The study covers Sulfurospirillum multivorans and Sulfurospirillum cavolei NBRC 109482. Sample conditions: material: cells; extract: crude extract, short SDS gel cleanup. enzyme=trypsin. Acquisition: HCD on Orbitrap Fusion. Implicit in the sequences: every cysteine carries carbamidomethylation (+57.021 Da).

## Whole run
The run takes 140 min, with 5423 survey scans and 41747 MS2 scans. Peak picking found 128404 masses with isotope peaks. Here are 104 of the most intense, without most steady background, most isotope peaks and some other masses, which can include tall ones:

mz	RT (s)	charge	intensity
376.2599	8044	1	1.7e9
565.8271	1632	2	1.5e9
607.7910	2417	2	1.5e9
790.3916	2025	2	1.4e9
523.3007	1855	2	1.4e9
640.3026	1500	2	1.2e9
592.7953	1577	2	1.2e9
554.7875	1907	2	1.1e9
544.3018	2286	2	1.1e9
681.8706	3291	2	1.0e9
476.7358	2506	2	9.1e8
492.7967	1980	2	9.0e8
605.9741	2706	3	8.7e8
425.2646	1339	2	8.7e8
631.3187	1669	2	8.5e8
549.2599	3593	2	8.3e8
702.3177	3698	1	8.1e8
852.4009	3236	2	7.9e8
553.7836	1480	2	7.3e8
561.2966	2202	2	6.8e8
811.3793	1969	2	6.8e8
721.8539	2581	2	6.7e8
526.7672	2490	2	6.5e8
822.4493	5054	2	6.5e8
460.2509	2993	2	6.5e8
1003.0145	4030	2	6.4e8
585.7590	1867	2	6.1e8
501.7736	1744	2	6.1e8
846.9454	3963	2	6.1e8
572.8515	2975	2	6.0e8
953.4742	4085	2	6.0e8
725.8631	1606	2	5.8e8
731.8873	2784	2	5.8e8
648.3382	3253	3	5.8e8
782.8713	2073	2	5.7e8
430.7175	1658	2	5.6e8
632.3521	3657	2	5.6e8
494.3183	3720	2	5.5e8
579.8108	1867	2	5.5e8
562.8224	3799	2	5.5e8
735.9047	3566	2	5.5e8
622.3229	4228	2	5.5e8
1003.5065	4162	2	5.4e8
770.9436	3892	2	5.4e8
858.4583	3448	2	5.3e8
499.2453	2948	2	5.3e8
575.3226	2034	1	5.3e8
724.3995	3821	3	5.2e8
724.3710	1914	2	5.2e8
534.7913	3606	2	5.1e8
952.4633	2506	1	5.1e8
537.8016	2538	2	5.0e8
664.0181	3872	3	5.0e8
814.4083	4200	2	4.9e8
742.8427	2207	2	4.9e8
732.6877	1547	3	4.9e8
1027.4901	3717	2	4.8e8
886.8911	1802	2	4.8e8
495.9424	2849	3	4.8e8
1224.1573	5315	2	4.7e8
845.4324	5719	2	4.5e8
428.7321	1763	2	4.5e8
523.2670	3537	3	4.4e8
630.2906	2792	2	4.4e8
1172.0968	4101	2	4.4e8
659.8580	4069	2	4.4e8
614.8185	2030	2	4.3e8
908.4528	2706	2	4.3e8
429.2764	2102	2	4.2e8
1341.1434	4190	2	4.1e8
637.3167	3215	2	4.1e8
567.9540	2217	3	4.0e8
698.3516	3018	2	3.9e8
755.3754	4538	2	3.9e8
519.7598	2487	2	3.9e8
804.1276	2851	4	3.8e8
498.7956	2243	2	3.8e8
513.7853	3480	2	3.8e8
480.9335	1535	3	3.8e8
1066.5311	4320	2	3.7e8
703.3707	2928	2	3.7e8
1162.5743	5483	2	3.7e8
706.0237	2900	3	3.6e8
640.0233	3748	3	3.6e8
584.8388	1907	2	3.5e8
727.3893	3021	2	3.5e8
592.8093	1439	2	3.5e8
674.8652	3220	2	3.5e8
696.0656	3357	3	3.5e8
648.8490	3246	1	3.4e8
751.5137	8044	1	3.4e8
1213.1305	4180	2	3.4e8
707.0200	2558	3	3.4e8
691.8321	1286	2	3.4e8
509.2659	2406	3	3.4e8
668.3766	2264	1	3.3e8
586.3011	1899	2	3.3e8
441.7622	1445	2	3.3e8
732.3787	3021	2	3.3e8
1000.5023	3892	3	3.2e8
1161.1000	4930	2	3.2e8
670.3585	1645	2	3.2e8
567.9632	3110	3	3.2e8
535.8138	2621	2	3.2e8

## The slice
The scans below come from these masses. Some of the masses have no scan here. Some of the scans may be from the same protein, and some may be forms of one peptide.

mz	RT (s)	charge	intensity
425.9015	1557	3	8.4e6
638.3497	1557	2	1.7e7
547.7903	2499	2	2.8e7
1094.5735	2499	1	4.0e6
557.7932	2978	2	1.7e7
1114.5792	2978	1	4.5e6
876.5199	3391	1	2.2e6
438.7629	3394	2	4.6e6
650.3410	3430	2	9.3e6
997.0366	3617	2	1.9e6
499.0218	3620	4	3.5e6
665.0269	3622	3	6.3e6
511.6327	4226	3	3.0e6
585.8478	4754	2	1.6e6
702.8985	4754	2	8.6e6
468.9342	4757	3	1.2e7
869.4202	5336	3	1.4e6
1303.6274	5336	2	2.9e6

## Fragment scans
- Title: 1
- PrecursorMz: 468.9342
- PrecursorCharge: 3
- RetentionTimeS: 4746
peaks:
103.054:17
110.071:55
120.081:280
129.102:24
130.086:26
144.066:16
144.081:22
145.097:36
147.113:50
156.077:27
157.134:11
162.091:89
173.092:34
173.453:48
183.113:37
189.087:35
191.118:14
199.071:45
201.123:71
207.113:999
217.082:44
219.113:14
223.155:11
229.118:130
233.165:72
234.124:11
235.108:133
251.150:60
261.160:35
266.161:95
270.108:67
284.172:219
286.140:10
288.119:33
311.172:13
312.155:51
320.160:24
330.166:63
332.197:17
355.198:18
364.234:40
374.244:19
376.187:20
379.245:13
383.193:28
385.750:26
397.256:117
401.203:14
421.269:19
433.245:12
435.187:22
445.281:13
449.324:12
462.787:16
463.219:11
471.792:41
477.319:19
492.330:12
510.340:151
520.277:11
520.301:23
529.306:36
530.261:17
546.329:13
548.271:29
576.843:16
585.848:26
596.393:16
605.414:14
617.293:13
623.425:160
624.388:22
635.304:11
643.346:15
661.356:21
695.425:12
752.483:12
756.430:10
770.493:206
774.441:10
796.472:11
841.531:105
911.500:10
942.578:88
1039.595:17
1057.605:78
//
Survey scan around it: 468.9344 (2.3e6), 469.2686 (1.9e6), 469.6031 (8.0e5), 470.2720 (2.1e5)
Putative peptide: SFLDTAFLLLHK - very high, 99%
From: Citrate synthase (cisY, A0AA86DZI5)
Assigned peaks:
ion	m/z
Imm-H	110.071
Imm-F	120.081
y1-H2O	129.102
y1-NH3	130.086
int TA-CO	145.097
y1	147.113
int TA	173.092
int DT-CO	189.087
int AF-CO	191.118
int DT-H2O	199.071
int LD-CO	201.123
a2	207.113
int DT	217.082
int AF	219.113
int LH-CO	223.155
int LD	229.118
int FL-CO	233.165
b2	235.108
int LH	251.150
int FL	261.160
y2-H2O	266.161
int DTA-H2O	270.108
y2	284.172
int DTA	288.119
int LDT-H2O	312.155
int TAF	320.160
int LDT	330.166
int AFL	332.197
int LLH	364.234
int FLL	374.244
int FLD	376.187
y3-H2O	379.245
y6 2+	385.750
y3	397.256
int LDTA	401.203
y7 2+	421.269
int TAFL	433.245
int DTAF	435.187
int AFLL	445.281
y8-H2O 2+	462.787
b4	463.219
y8 2+	471.792
int LLLH	477.319
y4-H2O	492.330
y4	510.340
y9-H2O 2+	520.301
y9 2+	529.306
y10-H2O 2+	576.843
y10 2+	585.848
b6-H2O	617.293
y5	623.425
b6	635.304
y6	770.493
y7	841.531
y8	942.578
y9-H2O	1039.595
y9	1057.605

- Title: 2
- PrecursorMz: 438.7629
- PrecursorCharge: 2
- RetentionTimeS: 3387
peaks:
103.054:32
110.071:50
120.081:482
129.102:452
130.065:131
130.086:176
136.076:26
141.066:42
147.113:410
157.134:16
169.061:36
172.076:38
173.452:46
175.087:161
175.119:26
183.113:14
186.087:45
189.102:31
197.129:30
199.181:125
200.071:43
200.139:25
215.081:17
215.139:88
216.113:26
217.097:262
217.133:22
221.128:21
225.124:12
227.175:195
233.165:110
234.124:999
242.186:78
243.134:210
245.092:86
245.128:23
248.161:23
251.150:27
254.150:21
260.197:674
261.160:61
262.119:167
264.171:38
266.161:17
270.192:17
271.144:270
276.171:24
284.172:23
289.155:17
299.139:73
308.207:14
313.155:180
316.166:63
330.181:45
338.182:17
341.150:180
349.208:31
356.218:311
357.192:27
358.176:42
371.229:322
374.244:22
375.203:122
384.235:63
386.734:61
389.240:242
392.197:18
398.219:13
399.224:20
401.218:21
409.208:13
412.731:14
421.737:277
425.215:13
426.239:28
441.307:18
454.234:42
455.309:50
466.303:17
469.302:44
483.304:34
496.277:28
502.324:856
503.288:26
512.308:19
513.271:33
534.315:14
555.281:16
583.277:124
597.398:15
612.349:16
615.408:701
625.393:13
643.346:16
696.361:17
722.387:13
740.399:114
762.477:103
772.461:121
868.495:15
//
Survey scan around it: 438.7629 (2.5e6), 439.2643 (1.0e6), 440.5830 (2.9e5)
Putative peptide: NFLLELK - very high, 99%
From: Citrate synthase (cisY, A0AA86DZI5)
Assigned peaks:
ion	m/z
Imm-F	120.081
y1-H2O	129.102
y1-NH3	130.086
y1	147.113
int LL-CO	199.181
int LE-CO	215.139
int LE-H2O	225.124
int LL	227.175
int FL-CO	233.165
a2	234.124
y2-H2O	242.186
int LE	243.134
b2-NH3	245.092
y2	260.197
int FL	261.160
b2	262.119
y5 2+	308.207
int LLE	356.218
b3-H2O	357.192
b3-NH3	358.176
y3-H2O	371.229
int FLL	374.244
b3	375.203
y3	389.240
int LLEL	469.302
y4	502.324
int FLLE	503.288
y5-H2O	597.398
y5	615.408
y6	762.477

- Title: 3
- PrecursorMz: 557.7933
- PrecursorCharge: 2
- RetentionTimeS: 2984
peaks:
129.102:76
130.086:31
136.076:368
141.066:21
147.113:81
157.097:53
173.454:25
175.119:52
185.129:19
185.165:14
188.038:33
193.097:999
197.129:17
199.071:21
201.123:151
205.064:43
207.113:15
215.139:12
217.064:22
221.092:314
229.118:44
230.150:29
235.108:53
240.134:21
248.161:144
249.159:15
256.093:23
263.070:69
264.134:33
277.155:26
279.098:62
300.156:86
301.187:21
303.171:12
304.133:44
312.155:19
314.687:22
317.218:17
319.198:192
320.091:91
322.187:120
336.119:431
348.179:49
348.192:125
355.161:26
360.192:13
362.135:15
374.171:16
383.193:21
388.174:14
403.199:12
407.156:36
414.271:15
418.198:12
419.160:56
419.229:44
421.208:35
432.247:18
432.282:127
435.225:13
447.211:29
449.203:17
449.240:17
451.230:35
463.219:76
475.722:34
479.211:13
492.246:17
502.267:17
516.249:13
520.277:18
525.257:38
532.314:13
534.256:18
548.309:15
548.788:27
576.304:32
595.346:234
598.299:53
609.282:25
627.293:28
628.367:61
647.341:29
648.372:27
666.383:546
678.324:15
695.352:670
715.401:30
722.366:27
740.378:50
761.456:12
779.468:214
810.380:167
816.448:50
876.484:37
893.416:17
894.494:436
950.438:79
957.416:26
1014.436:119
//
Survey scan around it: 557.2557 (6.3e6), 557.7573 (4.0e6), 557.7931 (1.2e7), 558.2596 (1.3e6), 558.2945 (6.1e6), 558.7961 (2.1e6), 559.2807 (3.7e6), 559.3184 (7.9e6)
Putative peptide: GYDIAYLATK - very high, 99%
From: Citrate synthase (cisY, A0AA86DZI5)
Assigned peaks:
ion	m/z
y1-H2O	129.102
y1-NH3	130.086
Imm-Y	136.076
y1	147.113
int IA	185.129
a2	193.097
int DI-CO	201.123
int AY-CO	207.113
b2	221.092
int DI	229.118
y2-H2O	230.150
int AY	235.108
y2	248.161
int YL-CO	249.159
int YL	277.155
int YD	279.098
int DIA	300.156
y3-H2O	301.187
y3	319.198
b3	336.119
int IAY	348.192
y4-H2O	414.271
int AYLA	419.229
a4	421.208
y4	432.282
b4	449.203
int YLAT	449.240
int YDIA	463.219
y9-H2O 2+	520.277
precursor-H2O 2+	548.788
y5	595.346
y6-H2O	648.372
y6	666.383
y7-H2O	761.456
y7	779.468
y8-H2O	876.484
y8	894.494
Likely also present: VGM(ox)DPFEFR, 2+, precursor 557.26. Ions: b2 157.097, y1 175.119, b3 304.133, y2 322.187, b4 419.160, y3 451.230, y4 598.299, y5 695.352, y6 810.380, y7 957.416, y8 1014.436

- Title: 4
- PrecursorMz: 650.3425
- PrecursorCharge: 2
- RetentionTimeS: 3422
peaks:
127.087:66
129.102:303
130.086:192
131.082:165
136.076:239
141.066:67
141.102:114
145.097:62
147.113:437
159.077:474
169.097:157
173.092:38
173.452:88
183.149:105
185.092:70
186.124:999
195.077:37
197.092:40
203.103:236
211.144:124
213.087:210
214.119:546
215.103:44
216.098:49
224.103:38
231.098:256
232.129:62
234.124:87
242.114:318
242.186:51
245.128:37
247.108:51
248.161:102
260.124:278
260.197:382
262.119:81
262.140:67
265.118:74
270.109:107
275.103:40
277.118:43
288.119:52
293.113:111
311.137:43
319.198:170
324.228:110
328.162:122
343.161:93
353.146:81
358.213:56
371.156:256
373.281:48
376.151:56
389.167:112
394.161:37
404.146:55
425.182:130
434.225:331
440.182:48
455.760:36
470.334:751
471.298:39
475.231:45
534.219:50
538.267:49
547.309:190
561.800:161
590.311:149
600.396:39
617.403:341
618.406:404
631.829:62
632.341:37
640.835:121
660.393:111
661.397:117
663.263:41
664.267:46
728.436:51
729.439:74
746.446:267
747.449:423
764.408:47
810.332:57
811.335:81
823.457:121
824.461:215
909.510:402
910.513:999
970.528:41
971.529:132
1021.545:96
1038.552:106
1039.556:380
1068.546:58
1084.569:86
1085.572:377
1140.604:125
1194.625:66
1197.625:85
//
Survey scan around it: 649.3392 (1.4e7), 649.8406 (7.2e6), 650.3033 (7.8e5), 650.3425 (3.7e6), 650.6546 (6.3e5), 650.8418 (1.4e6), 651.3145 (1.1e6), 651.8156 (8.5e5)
Putative peptide: TGTEYEFPILK isolated at M+2 - very high, 99%
From: Citrate synthase (cisY, A0AA86DZI5)
Assigned peaks:
ion	m/z
y1-H2O	129.102
y1-NH3	130.086
a2	131.082
Imm-Y	136.076
b2-H2O	141.066
y1	147.113
b2	159.077
a3	232.129
b3-H2O	242.114
y2-H2O	242.186
b3	260.124
y2	260.197
int GTE-H2O	270.109
int GTE	288.119
int PIL	324.228
int FPI	358.213
b4-H2O	371.156
y3	373.281
int TEY-H2O	376.151
b4	389.167
int TEY	394.161
int YEF	440.182
y4	470.334
int FPIL	471.298
b5-H2O	534.219
y5	617.403
y5 M+1	618.406
b6-H2O	663.263
b6-H2O M+1	664.267
y6-H2O	728.436
y6-H2O M+1	729.439
y6	746.446
y6 M+1	747.449
b7-H2O	810.332
b7-H2O M+1	811.335
y7	909.510
y7 M+1	910.513
y8	1038.552
y8 M+1	1039.556

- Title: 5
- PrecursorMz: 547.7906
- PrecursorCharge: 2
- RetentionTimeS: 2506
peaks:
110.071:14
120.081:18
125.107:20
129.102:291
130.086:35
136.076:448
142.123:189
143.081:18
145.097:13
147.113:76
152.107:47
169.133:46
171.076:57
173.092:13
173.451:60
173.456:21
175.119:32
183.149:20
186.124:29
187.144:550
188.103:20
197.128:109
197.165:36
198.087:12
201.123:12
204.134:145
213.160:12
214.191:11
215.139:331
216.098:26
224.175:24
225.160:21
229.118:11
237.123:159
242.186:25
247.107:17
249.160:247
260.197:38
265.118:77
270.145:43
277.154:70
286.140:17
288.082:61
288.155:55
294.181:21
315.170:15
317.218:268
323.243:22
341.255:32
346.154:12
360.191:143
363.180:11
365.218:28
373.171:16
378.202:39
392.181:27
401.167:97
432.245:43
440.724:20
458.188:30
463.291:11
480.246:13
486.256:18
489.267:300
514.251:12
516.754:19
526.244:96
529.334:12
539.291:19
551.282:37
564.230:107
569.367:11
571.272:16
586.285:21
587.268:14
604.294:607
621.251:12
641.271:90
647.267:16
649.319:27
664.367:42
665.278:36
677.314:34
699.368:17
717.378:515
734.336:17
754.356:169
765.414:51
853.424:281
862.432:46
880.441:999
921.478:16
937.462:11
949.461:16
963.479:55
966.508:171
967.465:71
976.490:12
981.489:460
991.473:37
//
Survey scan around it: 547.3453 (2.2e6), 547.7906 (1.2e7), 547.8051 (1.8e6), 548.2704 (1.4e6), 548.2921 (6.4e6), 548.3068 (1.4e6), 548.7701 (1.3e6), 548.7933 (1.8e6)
Putative peptide: ITYIDGDLGK - very high, 99%
From: Citrate synthase (cisY, A0AA86DZI5)
Assigned peaks:
ion	m/z
y1-H2O	129.102
y1-NH3	130.086
Imm-Y	136.076
y1	147.113
y2-H2O	186.124
a2	187.144
b2-H2O	197.128
int ID-CO	201.123
y2	204.134
b2	215.139
int ID	229.118
int TY-CO	237.123
int TY-H2O	247.107
int YI-CO	249.160
int TY	265.118
int YI	277.154
int IDG	286.140
int DGD	288.082
y3	317.218
b3-H2O	360.191
b3	378.202
int YID	392.181
int IDGD	401.167
y4	432.245
y8 2+	440.724
y5	489.267
y6-H2O	586.285
y6-NH3	587.268
y6	604.294
y7-H2O	699.368
y7	717.378
y8-H2O	862.432
y8	880.441
y9-H2O	963.479
y9	981.489

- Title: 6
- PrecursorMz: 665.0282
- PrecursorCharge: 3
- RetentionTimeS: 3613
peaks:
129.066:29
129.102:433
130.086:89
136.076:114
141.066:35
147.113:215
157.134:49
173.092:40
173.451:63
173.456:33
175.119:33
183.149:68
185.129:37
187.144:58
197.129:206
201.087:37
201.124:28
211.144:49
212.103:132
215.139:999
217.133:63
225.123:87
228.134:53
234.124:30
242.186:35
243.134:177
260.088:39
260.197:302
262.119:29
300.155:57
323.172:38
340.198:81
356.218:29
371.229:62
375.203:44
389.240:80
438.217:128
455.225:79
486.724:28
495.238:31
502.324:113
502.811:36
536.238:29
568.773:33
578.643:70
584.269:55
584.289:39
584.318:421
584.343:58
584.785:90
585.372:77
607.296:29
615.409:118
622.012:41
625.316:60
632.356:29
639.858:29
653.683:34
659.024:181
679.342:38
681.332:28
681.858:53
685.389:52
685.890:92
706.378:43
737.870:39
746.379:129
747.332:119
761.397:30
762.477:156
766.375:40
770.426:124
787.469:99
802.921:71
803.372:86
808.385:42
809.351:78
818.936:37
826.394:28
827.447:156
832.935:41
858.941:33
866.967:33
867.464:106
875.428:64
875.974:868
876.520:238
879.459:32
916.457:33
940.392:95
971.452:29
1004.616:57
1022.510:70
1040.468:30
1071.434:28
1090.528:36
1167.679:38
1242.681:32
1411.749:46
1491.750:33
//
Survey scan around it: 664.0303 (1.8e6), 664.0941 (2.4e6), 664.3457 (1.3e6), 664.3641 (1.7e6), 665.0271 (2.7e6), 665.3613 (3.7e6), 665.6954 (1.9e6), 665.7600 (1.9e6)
Against scan 2, the neutral mass is about 1116.55 Da heavier. Recurring here: scan 2's y1, y2, y3, y4, y5 and y6. Shifted by that mass: that scan's b3 to 1491.750 (b12 here).
Putative peptide: ELPNKDEYKNFLLELK - very high, 99%
From: Citrate synthase (cisY, A0AA86DZI5)
Assigned peaks:
ion	m/z
y1-H2O	129.102
y1-NH3	130.086
Imm-Y	136.076
y1	147.113
int LP-CO	183.149
int LP	211.144
int PN	212.103
a2	215.139
b2-H2O	225.123
int NF-CO	234.124
y2-H2O	242.186
b2	243.134
y2	260.197
int NF	262.119
int PNK	340.198
int LLE	356.218
y3-H2O	371.229
int NFL	375.203
y3	389.240
int PNKD	455.225
b8-NH3 2+	486.724
b8 2+	495.238
y4	502.324
y8 2+	502.811
int KDEY	536.238
int PNKDE	584.269
y14 3+	584.318
y9 2+	584.343
b10-H2O 2+	607.296
y5	615.409
y15 3+	622.012
y10-H2O 2+	639.858
precursor-H2O 3+	659.024
b6-H2O	679.342
y11 2+	706.378
b12-NH3 2+	737.870
b12 2+	746.379
int PNKDEY	747.332
y6	762.477
y12 2+	770.426
b13 2+	802.921
b7-H2O	808.385
y13-NH3 2+	818.936
b7	826.394
y13 2+	827.447
y14-H2O 2+	866.967
y14-NH3 2+	867.464
y14 2+	875.974
y7	876.520
b8-H2O	971.452
y8	1004.616
y9	1167.679
y11	1411.749
b12	1491.750

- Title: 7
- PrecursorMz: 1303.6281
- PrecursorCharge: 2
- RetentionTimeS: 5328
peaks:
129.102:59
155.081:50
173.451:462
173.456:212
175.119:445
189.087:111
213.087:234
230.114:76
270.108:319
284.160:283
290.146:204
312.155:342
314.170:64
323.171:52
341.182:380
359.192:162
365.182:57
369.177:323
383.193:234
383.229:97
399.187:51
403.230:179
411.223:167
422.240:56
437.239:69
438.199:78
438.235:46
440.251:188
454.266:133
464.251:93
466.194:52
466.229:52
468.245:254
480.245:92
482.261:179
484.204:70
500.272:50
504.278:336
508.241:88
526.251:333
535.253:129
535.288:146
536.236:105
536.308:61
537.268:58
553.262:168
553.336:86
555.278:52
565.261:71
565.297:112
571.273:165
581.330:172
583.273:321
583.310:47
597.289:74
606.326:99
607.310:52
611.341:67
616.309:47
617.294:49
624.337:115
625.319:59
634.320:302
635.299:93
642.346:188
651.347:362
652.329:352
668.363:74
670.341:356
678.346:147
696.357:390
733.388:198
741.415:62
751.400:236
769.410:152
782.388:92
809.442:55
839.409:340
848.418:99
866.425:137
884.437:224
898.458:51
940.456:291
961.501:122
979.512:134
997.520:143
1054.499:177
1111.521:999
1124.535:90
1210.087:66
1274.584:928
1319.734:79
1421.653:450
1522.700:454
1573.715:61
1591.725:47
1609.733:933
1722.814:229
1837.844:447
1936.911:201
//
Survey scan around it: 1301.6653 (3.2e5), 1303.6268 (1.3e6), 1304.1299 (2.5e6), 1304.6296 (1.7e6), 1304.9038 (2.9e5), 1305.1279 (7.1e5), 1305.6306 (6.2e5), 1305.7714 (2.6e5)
Putative peptide: STLGPDVVDISTFYGNTGMFTLDR - very high, 99%
From: Citrate synthase (cisY, A0AA86DZI5)
Assigned peaks:
ion	m/z
int GP	155.081
y1	175.119
b2	189.087
int PD	213.087
int GPD	270.108
b3-H2O	284.160
y2	290.146
int PDV	312.155
int DVV	314.170
b4-H2O	341.182
b4	359.192
int GPDV	369.177
int LGPD	383.193
y3	403.230
int PDVV	411.223
b5-H2O	438.235
y4	504.278
int PDVVD	526.251
b6-H2O	553.262
b6	571.273
y5-NH3	634.320
a7	642.346
y5	651.347
b7-H2O	652.329
b7	670.341
a8	741.415
b8-H2O	751.400
b8	769.410
y6	782.388
y7	839.409
b9-H2O	866.425
b9	884.437
y8	940.456
b10-H2O	979.512
b10	997.520
y9	1054.499
y10	1111.521
y20 2+	1124.535
y11	1274.584
y12	1421.653
y13	1522.700
y14-H2O	1591.725
y14	1609.733
y15	1722.814
y16	1837.844
y17	1936.911

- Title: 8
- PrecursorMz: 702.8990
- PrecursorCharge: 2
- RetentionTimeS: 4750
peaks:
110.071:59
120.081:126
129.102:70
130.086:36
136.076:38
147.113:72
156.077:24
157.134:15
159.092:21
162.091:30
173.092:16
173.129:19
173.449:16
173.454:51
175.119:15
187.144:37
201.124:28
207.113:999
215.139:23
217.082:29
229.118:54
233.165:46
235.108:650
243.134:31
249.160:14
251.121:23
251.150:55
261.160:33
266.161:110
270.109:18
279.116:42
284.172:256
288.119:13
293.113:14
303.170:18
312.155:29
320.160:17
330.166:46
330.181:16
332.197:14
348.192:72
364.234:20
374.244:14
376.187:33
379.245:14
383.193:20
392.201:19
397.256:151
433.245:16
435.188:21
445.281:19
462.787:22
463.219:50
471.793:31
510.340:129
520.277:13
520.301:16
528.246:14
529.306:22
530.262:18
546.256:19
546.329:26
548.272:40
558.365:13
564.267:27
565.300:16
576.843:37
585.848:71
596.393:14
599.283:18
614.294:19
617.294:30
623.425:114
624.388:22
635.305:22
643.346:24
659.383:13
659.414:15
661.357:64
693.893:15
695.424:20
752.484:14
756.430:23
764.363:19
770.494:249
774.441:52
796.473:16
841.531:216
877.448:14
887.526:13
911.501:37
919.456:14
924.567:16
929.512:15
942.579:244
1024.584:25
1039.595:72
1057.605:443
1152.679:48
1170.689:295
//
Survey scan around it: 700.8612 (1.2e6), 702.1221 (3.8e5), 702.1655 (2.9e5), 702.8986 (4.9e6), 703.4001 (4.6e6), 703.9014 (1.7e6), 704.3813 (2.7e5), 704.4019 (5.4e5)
The same neutral mass as scan 1, in a different charge state and at about the same time. Recurring here: that scan's y5, y6, y7, y8, y8 2+, y9, y9 2+ and y10 2+.
Putative peptide: SFLDTAFLLLHK - very high, 99%
From: Citrate synthase (cisY, A0AA86DZI5)
Assigned peaks:
ion	m/z
Imm-H	110.071
Imm-F	120.081
y1-H2O	129.102
y1-NH3	130.086
y1	147.113
int TA	173.092
int LD-CO	201.124
a2	207.113
int DT	217.082
int LD	229.118
int FL-CO	233.165
b2	235.108
int LH	251.150
int FL	261.160
y2-H2O	266.161
int DTA-H2O	270.109
y2	284.172
int DTA	288.119
int LDT-H2O	312.155
int TAF	320.160
int LDT	330.166
b3-H2O	330.181
int AFL	332.197
b3	348.192
int LLH	364.234
int FLL	374.244
int FLD	376.187
y3-H2O	379.245
y3	397.256
int TAFL	433.245
int DTAF	435.188
int AFLL	445.281
y8-H2O 2+	462.787
b4	463.219
y8 2+	471.793
y4	510.340
y9-H2O 2+	520.301
y9 2+	529.306
b5-H2O	546.256
b5	564.267
y10-H2O 2+	576.843
y10 2+	585.848
b6-H2O	617.294
y5	623.425
b6	635.305
y11 2+	659.383
precursor-H2O 2+	693.893
b7-H2O	764.363
y6	770.494
y7	841.531
b8-H2O	877.448
y8-H2O	924.567
y8	942.579
y9-H2O	1039.595
y9	1057.605
y10-H2O	1152.679
y10	1170.689

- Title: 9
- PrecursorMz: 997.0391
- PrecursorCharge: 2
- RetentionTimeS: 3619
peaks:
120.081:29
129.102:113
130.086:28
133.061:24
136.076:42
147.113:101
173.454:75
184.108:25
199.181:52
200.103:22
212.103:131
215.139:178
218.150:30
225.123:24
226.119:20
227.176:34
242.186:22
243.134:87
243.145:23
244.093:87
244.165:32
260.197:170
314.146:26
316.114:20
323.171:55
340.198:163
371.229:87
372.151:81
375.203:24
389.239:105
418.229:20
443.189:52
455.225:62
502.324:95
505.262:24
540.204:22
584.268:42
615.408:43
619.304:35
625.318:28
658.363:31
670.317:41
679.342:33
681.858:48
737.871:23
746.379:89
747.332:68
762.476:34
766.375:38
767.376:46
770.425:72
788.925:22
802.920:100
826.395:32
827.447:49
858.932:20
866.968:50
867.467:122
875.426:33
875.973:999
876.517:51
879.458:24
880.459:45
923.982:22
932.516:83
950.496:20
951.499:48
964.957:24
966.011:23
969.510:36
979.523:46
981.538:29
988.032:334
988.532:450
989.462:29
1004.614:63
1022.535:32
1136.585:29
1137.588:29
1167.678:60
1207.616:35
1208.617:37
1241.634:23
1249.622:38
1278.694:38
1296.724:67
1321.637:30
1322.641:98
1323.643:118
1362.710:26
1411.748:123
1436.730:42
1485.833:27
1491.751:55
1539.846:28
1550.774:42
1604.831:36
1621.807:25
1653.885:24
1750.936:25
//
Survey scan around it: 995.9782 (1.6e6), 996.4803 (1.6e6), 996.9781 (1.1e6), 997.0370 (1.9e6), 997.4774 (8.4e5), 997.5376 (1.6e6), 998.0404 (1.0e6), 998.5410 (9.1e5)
Same neutral mass as scan 6, at another charge and at about the same time. The peaks in common include that scan's y6, y7, y8, y9, y11, y12 2+, y13 2+ and y14 2+.
Putative peptide: ELPNKDEYKNFLLELK - very high, 99%
From: Citrate synthase (cisY, A0AA86DZI5)
Assigned peaks:
ion	m/z
Imm-F	120.081
y1-H2O	129.102
y1-NH3	130.086
Imm-Y	136.076
y1	147.113
int PN-CO	184.108
int LL-CO	199.181
int PN	212.103
a2	215.139
b2-H2O	225.123
int LL	227.176
y2-H2O	242.186
b2	243.134
int NK	243.145
y2	260.197
int PNK	340.198
y3-H2O	371.229
int NFL	375.203
y3	389.239
int PNKD	455.225
y4	502.324
int PNKDE	584.268
y5	615.408
b6-H2O	679.342
b12-NH3 2+	737.871
b12 2+	746.379
int PNKDEY	747.332
y6	762.476
y12 2+	770.425
b13 2+	802.920
b7	826.395
y13 2+	827.447
b14-NH3 2+	858.932
y14-H2O 2+	866.968
y14-NH3 2+	867.467
y14 2+	875.973
y7	876.517
b15 2+	923.982
y15 2+	932.516
precursor-H2O 2+	988.032
precursor-NH3 2+	988.532
b8	989.462
y8	1004.614
y9	1167.678
y10	1296.724
y11	1411.748
b12	1491.751
y12	1539.846
b13	1604.831
y13	1653.885
y14	1750.936
Likely also present: DQQANIDANAALFNSAEAK, 2+, precursor 995.98. Ions: y2 218.150, b2 244.093, b3 372.151, y4 418.229, b4 443.189, y5 505.262, y6 619.304, b6 670.317, y7 766.375, y8 879.458, y9 950.496, y13 1321.637

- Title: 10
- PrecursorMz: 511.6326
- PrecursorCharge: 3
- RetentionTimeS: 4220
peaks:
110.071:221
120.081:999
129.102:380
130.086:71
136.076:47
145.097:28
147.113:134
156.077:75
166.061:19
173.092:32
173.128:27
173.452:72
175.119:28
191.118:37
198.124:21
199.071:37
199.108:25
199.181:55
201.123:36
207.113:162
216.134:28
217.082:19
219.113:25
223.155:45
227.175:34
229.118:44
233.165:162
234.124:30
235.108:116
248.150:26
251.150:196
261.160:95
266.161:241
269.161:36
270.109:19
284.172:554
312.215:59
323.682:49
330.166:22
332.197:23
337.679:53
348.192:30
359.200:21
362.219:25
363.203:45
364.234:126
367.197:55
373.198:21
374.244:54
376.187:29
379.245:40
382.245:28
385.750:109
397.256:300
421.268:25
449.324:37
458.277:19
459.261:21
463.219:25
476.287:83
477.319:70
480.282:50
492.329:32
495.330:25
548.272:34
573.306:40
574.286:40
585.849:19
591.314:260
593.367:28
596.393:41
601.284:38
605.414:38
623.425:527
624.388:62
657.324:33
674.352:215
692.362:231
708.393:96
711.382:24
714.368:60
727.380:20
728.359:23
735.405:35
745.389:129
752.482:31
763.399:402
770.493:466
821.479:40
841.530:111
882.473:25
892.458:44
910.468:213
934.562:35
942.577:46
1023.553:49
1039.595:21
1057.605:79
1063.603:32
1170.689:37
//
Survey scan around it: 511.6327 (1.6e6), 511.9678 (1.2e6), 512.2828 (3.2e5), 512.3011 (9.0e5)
Against scan 8, the neutral mass is about 128.09 Da heavier. Shared peaks include scan 8's y3, y5, y6, y7, y8, y9, y10 and y10 2+. Shifted by that mass: scan 8's b2 to 363.203 (b3 here), b3 to 476.287 (b4 here), b4 to 591.314 (b5 here), b5 to 692.362 (b6 here), b6 to 763.399 (b7 here).
Putative peptide: KSFLDTAFLLLHK - very high, 99%
From: Citrate synthase (cisY, A0AA86DZI5)
Assigned peaks:
ion	m/z
Imm-H	110.071
Imm-F	120.081
y1-H2O	129.102
y1-NH3	130.086
int TA-CO	145.097
y1	147.113
int TA	173.092
int AF-CO	191.118
b2-H2O	198.124
int DT-H2O	199.071
b2-NH3	199.108
int LL-CO	199.181
int LD-CO	201.123
int SF-CO	207.113
b2	216.134
int DT	217.082
int AF	219.113
int LH-CO	223.155
int LL	227.175
int LD	229.118
int FL-CO	233.165
int SF	235.108
int LH	251.150
int FL	261.160
y2-H2O	266.161
y2	284.172
y5 2+	312.215
int LDT	330.166
int AFL	332.197
b6-H2O 2+	337.679
int SFL	348.192
b3	363.203
int LLH	364.234
b7-H2O 2+	373.198
int FLL	374.244
int FLD	376.187
y3-H2O	379.245
y6 2+	385.750
y3	397.256
y7 2+	421.268
b4-H2O	458.277
b4-NH3	459.261
int SFLD	463.219
b4	476.287
int LLLH	477.319
y4-H2O	492.329
b5-H2O	573.306
b5-NH3	574.286
y10 2+	585.849
b5	591.314
y5	623.425
b6-H2O	674.352
b6	692.362
a7	735.405
b7-H2O	745.389
b7	763.399
y6	770.493
y7	841.530
a8	882.473
b8-H2O	892.458
b8	910.468
y8	942.577
b9	1023.553
y9-H2O	1039.595
y9	1057.605
y10	1170.689

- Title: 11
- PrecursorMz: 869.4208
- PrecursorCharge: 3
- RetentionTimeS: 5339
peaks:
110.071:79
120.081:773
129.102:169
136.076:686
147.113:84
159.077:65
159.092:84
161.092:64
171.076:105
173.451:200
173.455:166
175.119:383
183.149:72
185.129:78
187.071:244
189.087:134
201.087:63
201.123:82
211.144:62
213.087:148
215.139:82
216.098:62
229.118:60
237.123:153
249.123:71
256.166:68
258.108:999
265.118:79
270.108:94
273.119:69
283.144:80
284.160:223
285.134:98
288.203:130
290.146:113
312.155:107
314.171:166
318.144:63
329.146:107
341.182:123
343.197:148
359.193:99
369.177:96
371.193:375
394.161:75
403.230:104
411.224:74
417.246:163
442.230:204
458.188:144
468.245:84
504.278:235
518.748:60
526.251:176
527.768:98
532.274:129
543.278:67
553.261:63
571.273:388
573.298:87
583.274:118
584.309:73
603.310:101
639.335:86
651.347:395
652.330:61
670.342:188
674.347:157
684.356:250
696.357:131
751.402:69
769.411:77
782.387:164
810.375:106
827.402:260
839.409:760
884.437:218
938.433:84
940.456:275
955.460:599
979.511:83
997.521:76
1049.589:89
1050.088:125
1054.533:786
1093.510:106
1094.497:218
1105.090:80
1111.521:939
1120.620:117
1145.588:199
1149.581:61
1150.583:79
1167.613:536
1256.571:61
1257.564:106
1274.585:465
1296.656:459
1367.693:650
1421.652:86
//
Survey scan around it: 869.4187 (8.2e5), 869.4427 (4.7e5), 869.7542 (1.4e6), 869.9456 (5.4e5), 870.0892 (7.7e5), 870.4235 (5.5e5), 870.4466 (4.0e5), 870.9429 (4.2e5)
Same neutral mass as scan 7, in a different charge state and at about the same time. Recurring here: that scan's y4, y5, y6, y7, y8, y10, y11 and y12.
Putative peptide: STLGPDVVDISTFYGNTGMFTLDR - very high, 99%
From: Citrate synthase (cisY, A0AA86DZI5)
Assigned peaks:
ion	m/z
Imm-F	120.081
Imm-Y	136.076
int TG	159.077
a2	161.092
b2-H2O	171.076
y1	175.119
b2	189.087
int IS	201.123
int PD	213.087
int TL	215.139
int NT	216.098
int DI	229.118
int TF	249.123
int GPD	270.108
y2-NH3	273.119
b3-H2O	284.160
y2	290.146
int PDV	312.155
int DVV	314.171
b4-H2O	341.182
b4	359.193
int GPDV	369.177
y3	403.230
int PDVV	411.224
y4	504.278
y9-H2O 2+	518.748
int PDVVD	526.251
a6	543.278
b6-H2O	553.261
b6	571.273
int PDVVDI	639.335
y5	651.347
b7-H2O	652.330
b7	670.342
b8-H2O	751.402
b8	769.411
y6	782.387
y7	839.409
b9	884.437
y8	940.456
b10-H2O	979.511
b10	997.521
y10-H2O	1093.510
y10-NH3	1094.497
y10	1111.521
y11-H2O	1256.571
y11-NH3	1257.564
y11	1274.585
y12	1421.652

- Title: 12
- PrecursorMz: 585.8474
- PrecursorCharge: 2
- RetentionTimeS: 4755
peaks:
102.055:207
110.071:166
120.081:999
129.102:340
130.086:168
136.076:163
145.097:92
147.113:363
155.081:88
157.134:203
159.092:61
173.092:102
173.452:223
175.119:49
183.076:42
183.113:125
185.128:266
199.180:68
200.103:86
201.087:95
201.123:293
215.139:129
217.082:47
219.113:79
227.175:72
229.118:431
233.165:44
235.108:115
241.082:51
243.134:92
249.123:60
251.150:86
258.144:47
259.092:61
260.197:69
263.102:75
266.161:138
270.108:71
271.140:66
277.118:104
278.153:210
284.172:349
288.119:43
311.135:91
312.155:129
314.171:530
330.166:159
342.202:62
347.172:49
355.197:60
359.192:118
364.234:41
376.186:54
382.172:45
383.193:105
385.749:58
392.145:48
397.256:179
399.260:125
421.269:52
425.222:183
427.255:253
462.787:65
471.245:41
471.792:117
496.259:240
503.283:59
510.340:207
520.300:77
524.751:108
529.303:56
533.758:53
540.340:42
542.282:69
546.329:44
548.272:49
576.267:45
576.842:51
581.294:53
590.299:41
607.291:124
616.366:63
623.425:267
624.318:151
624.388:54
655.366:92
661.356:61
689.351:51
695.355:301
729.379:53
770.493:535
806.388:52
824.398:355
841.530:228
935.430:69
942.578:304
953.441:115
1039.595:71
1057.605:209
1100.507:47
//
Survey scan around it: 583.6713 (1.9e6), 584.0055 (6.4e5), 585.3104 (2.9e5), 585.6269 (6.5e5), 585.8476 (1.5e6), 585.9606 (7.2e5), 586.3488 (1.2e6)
Against scan 1, this peptide measures about 234.10 Da lighter. Shared peaks include scan 1's y6, y6 2+, y7, y7 2+, y8, y8 2+, y9 and y9 2+. Shifted by that mass: that scan's b4 to 229.118 (b2 here).
Putative peptide: LDTAFLLLHK - very high, 99%
From: Citrate synthase (cisY, A0AA86DZI5)
Assigned peaks:
ion	m/z
Imm-H	110.071
Imm-F	120.081
y1-H2O	129.102
y1-NH3	130.086
int TA-CO	145.097
y1	147.113
int TA-H2O	155.081
int TA	173.092
int LL-CO	199.180
a2	201.123
int DT	217.082
int AF	219.113
int LL	227.175
b2	229.118
int LH	251.150
y2-H2O	266.161
int DTA-H2O	270.108
y2	284.172
int DTA	288.119
b3-H2O	312.155
b3	330.166
int LLH	364.234
b4-H2O	383.193
y6 2+	385.749
y3	397.256
y7 2+	421.269
y8-H2O 2+	462.787
y8 2+	471.792
y4	510.340
y9-H2O 2+	520.300
y9 2+	529.303
b5	548.272
precursor-H2O 2+	576.842
y5	623.425
b6	661.356
y6	770.493
y7	841.530
y8	942.578
y9-H2O	1039.595
y9	1057.605

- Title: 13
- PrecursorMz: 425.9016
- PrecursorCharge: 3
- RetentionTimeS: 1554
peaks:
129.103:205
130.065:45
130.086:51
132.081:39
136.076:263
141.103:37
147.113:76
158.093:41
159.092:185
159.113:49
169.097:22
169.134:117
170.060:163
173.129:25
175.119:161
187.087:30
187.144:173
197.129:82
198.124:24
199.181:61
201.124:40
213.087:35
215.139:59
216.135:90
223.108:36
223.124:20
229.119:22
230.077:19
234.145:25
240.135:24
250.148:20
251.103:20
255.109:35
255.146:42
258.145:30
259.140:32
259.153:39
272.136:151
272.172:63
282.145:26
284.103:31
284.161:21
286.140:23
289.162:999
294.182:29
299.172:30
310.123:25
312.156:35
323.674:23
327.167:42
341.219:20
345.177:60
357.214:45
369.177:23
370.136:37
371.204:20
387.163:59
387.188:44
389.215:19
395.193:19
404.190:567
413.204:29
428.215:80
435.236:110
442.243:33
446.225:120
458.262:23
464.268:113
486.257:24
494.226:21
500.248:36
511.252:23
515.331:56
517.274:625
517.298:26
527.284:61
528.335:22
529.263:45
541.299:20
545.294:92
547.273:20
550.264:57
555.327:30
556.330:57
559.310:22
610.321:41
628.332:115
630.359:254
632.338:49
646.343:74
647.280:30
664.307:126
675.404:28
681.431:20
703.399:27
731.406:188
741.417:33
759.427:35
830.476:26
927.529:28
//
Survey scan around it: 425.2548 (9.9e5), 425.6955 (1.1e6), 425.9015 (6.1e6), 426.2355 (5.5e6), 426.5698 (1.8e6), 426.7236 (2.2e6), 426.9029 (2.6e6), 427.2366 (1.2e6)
Putative peptide: SKETVTLIDNR - very high, 99%
From: Citrate synthase (cisY, A0AA86DZI5)
Assigned peaks:
ion	m/z
y1-NH3	158.093
int TV-CO	173.129
y1	175.119
int TL-CO	187.144
int TL-H2O	197.129
b2-H2O	198.124
int TV	201.124
int TL	215.139
b2	216.135
int ID	229.119
int DN	230.077
int KE-H2O	240.135
int KE	258.145
y4 2+	259.140
y2-NH3	272.136
y2	289.162
b6 2+	323.674
b3-H2O	327.167
b3	345.177
y3-NH3	387.163
y3	404.190
b4-H2O	428.215
b4	446.225
int KETV	458.262
y4-NH3	500.248
y4	517.274
a5	517.298
b5-H2O	527.284
b5	545.294
b6-H2O	628.332
y5	630.359
b6	646.343
y6	731.406
b7-H2O	741.417
b7	759.427
y7	830.476

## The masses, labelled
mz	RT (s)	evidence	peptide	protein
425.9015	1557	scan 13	SKETVTLIDNR	cisY
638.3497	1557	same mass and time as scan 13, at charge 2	SKETVTLIDNR	cisY
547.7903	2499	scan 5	ITYIDGDLGK	cisY
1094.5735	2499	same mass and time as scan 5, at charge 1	ITYIDGDLGK	cisY
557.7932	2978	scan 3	GYDIAYLATK	cisY
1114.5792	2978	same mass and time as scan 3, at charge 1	GYDIAYLATK	cisY
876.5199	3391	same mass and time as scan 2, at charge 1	NFLLELK	cisY
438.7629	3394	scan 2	NFLLELK	cisY
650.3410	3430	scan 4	TGTEYEFPILK isolated at M+2	cisY
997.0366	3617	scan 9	ELPNKDEYKNFLLELK	cisY
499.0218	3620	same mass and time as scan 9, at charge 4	ELPNKDEYKNFLLELK	cisY
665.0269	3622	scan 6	ELPNKDEYKNFLLELK	cisY
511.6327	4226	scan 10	KSFLDTAFLLLHK	cisY
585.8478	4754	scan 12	LDTAFLLLHK	cisY
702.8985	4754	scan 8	SFLDTAFLLLHK	cisY
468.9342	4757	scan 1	SFLDTAFLLLHK	cisY
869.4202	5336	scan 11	STLGPDVVDISTFYGNTGMFTLDR	cisY
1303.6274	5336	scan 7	STLGPDVVDISTFYGNTGMFTLDR	cisY

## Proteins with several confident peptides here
- Scans 1, 2, 3, 4, 5, 6, 7, 8, 9, 10, 11, 12 and 13: 10 peptides of Citrate synthase (cisY, A0AA86DZI5). These scans cover residues 2-47, 59-68 and 73-111 of its 428 residues.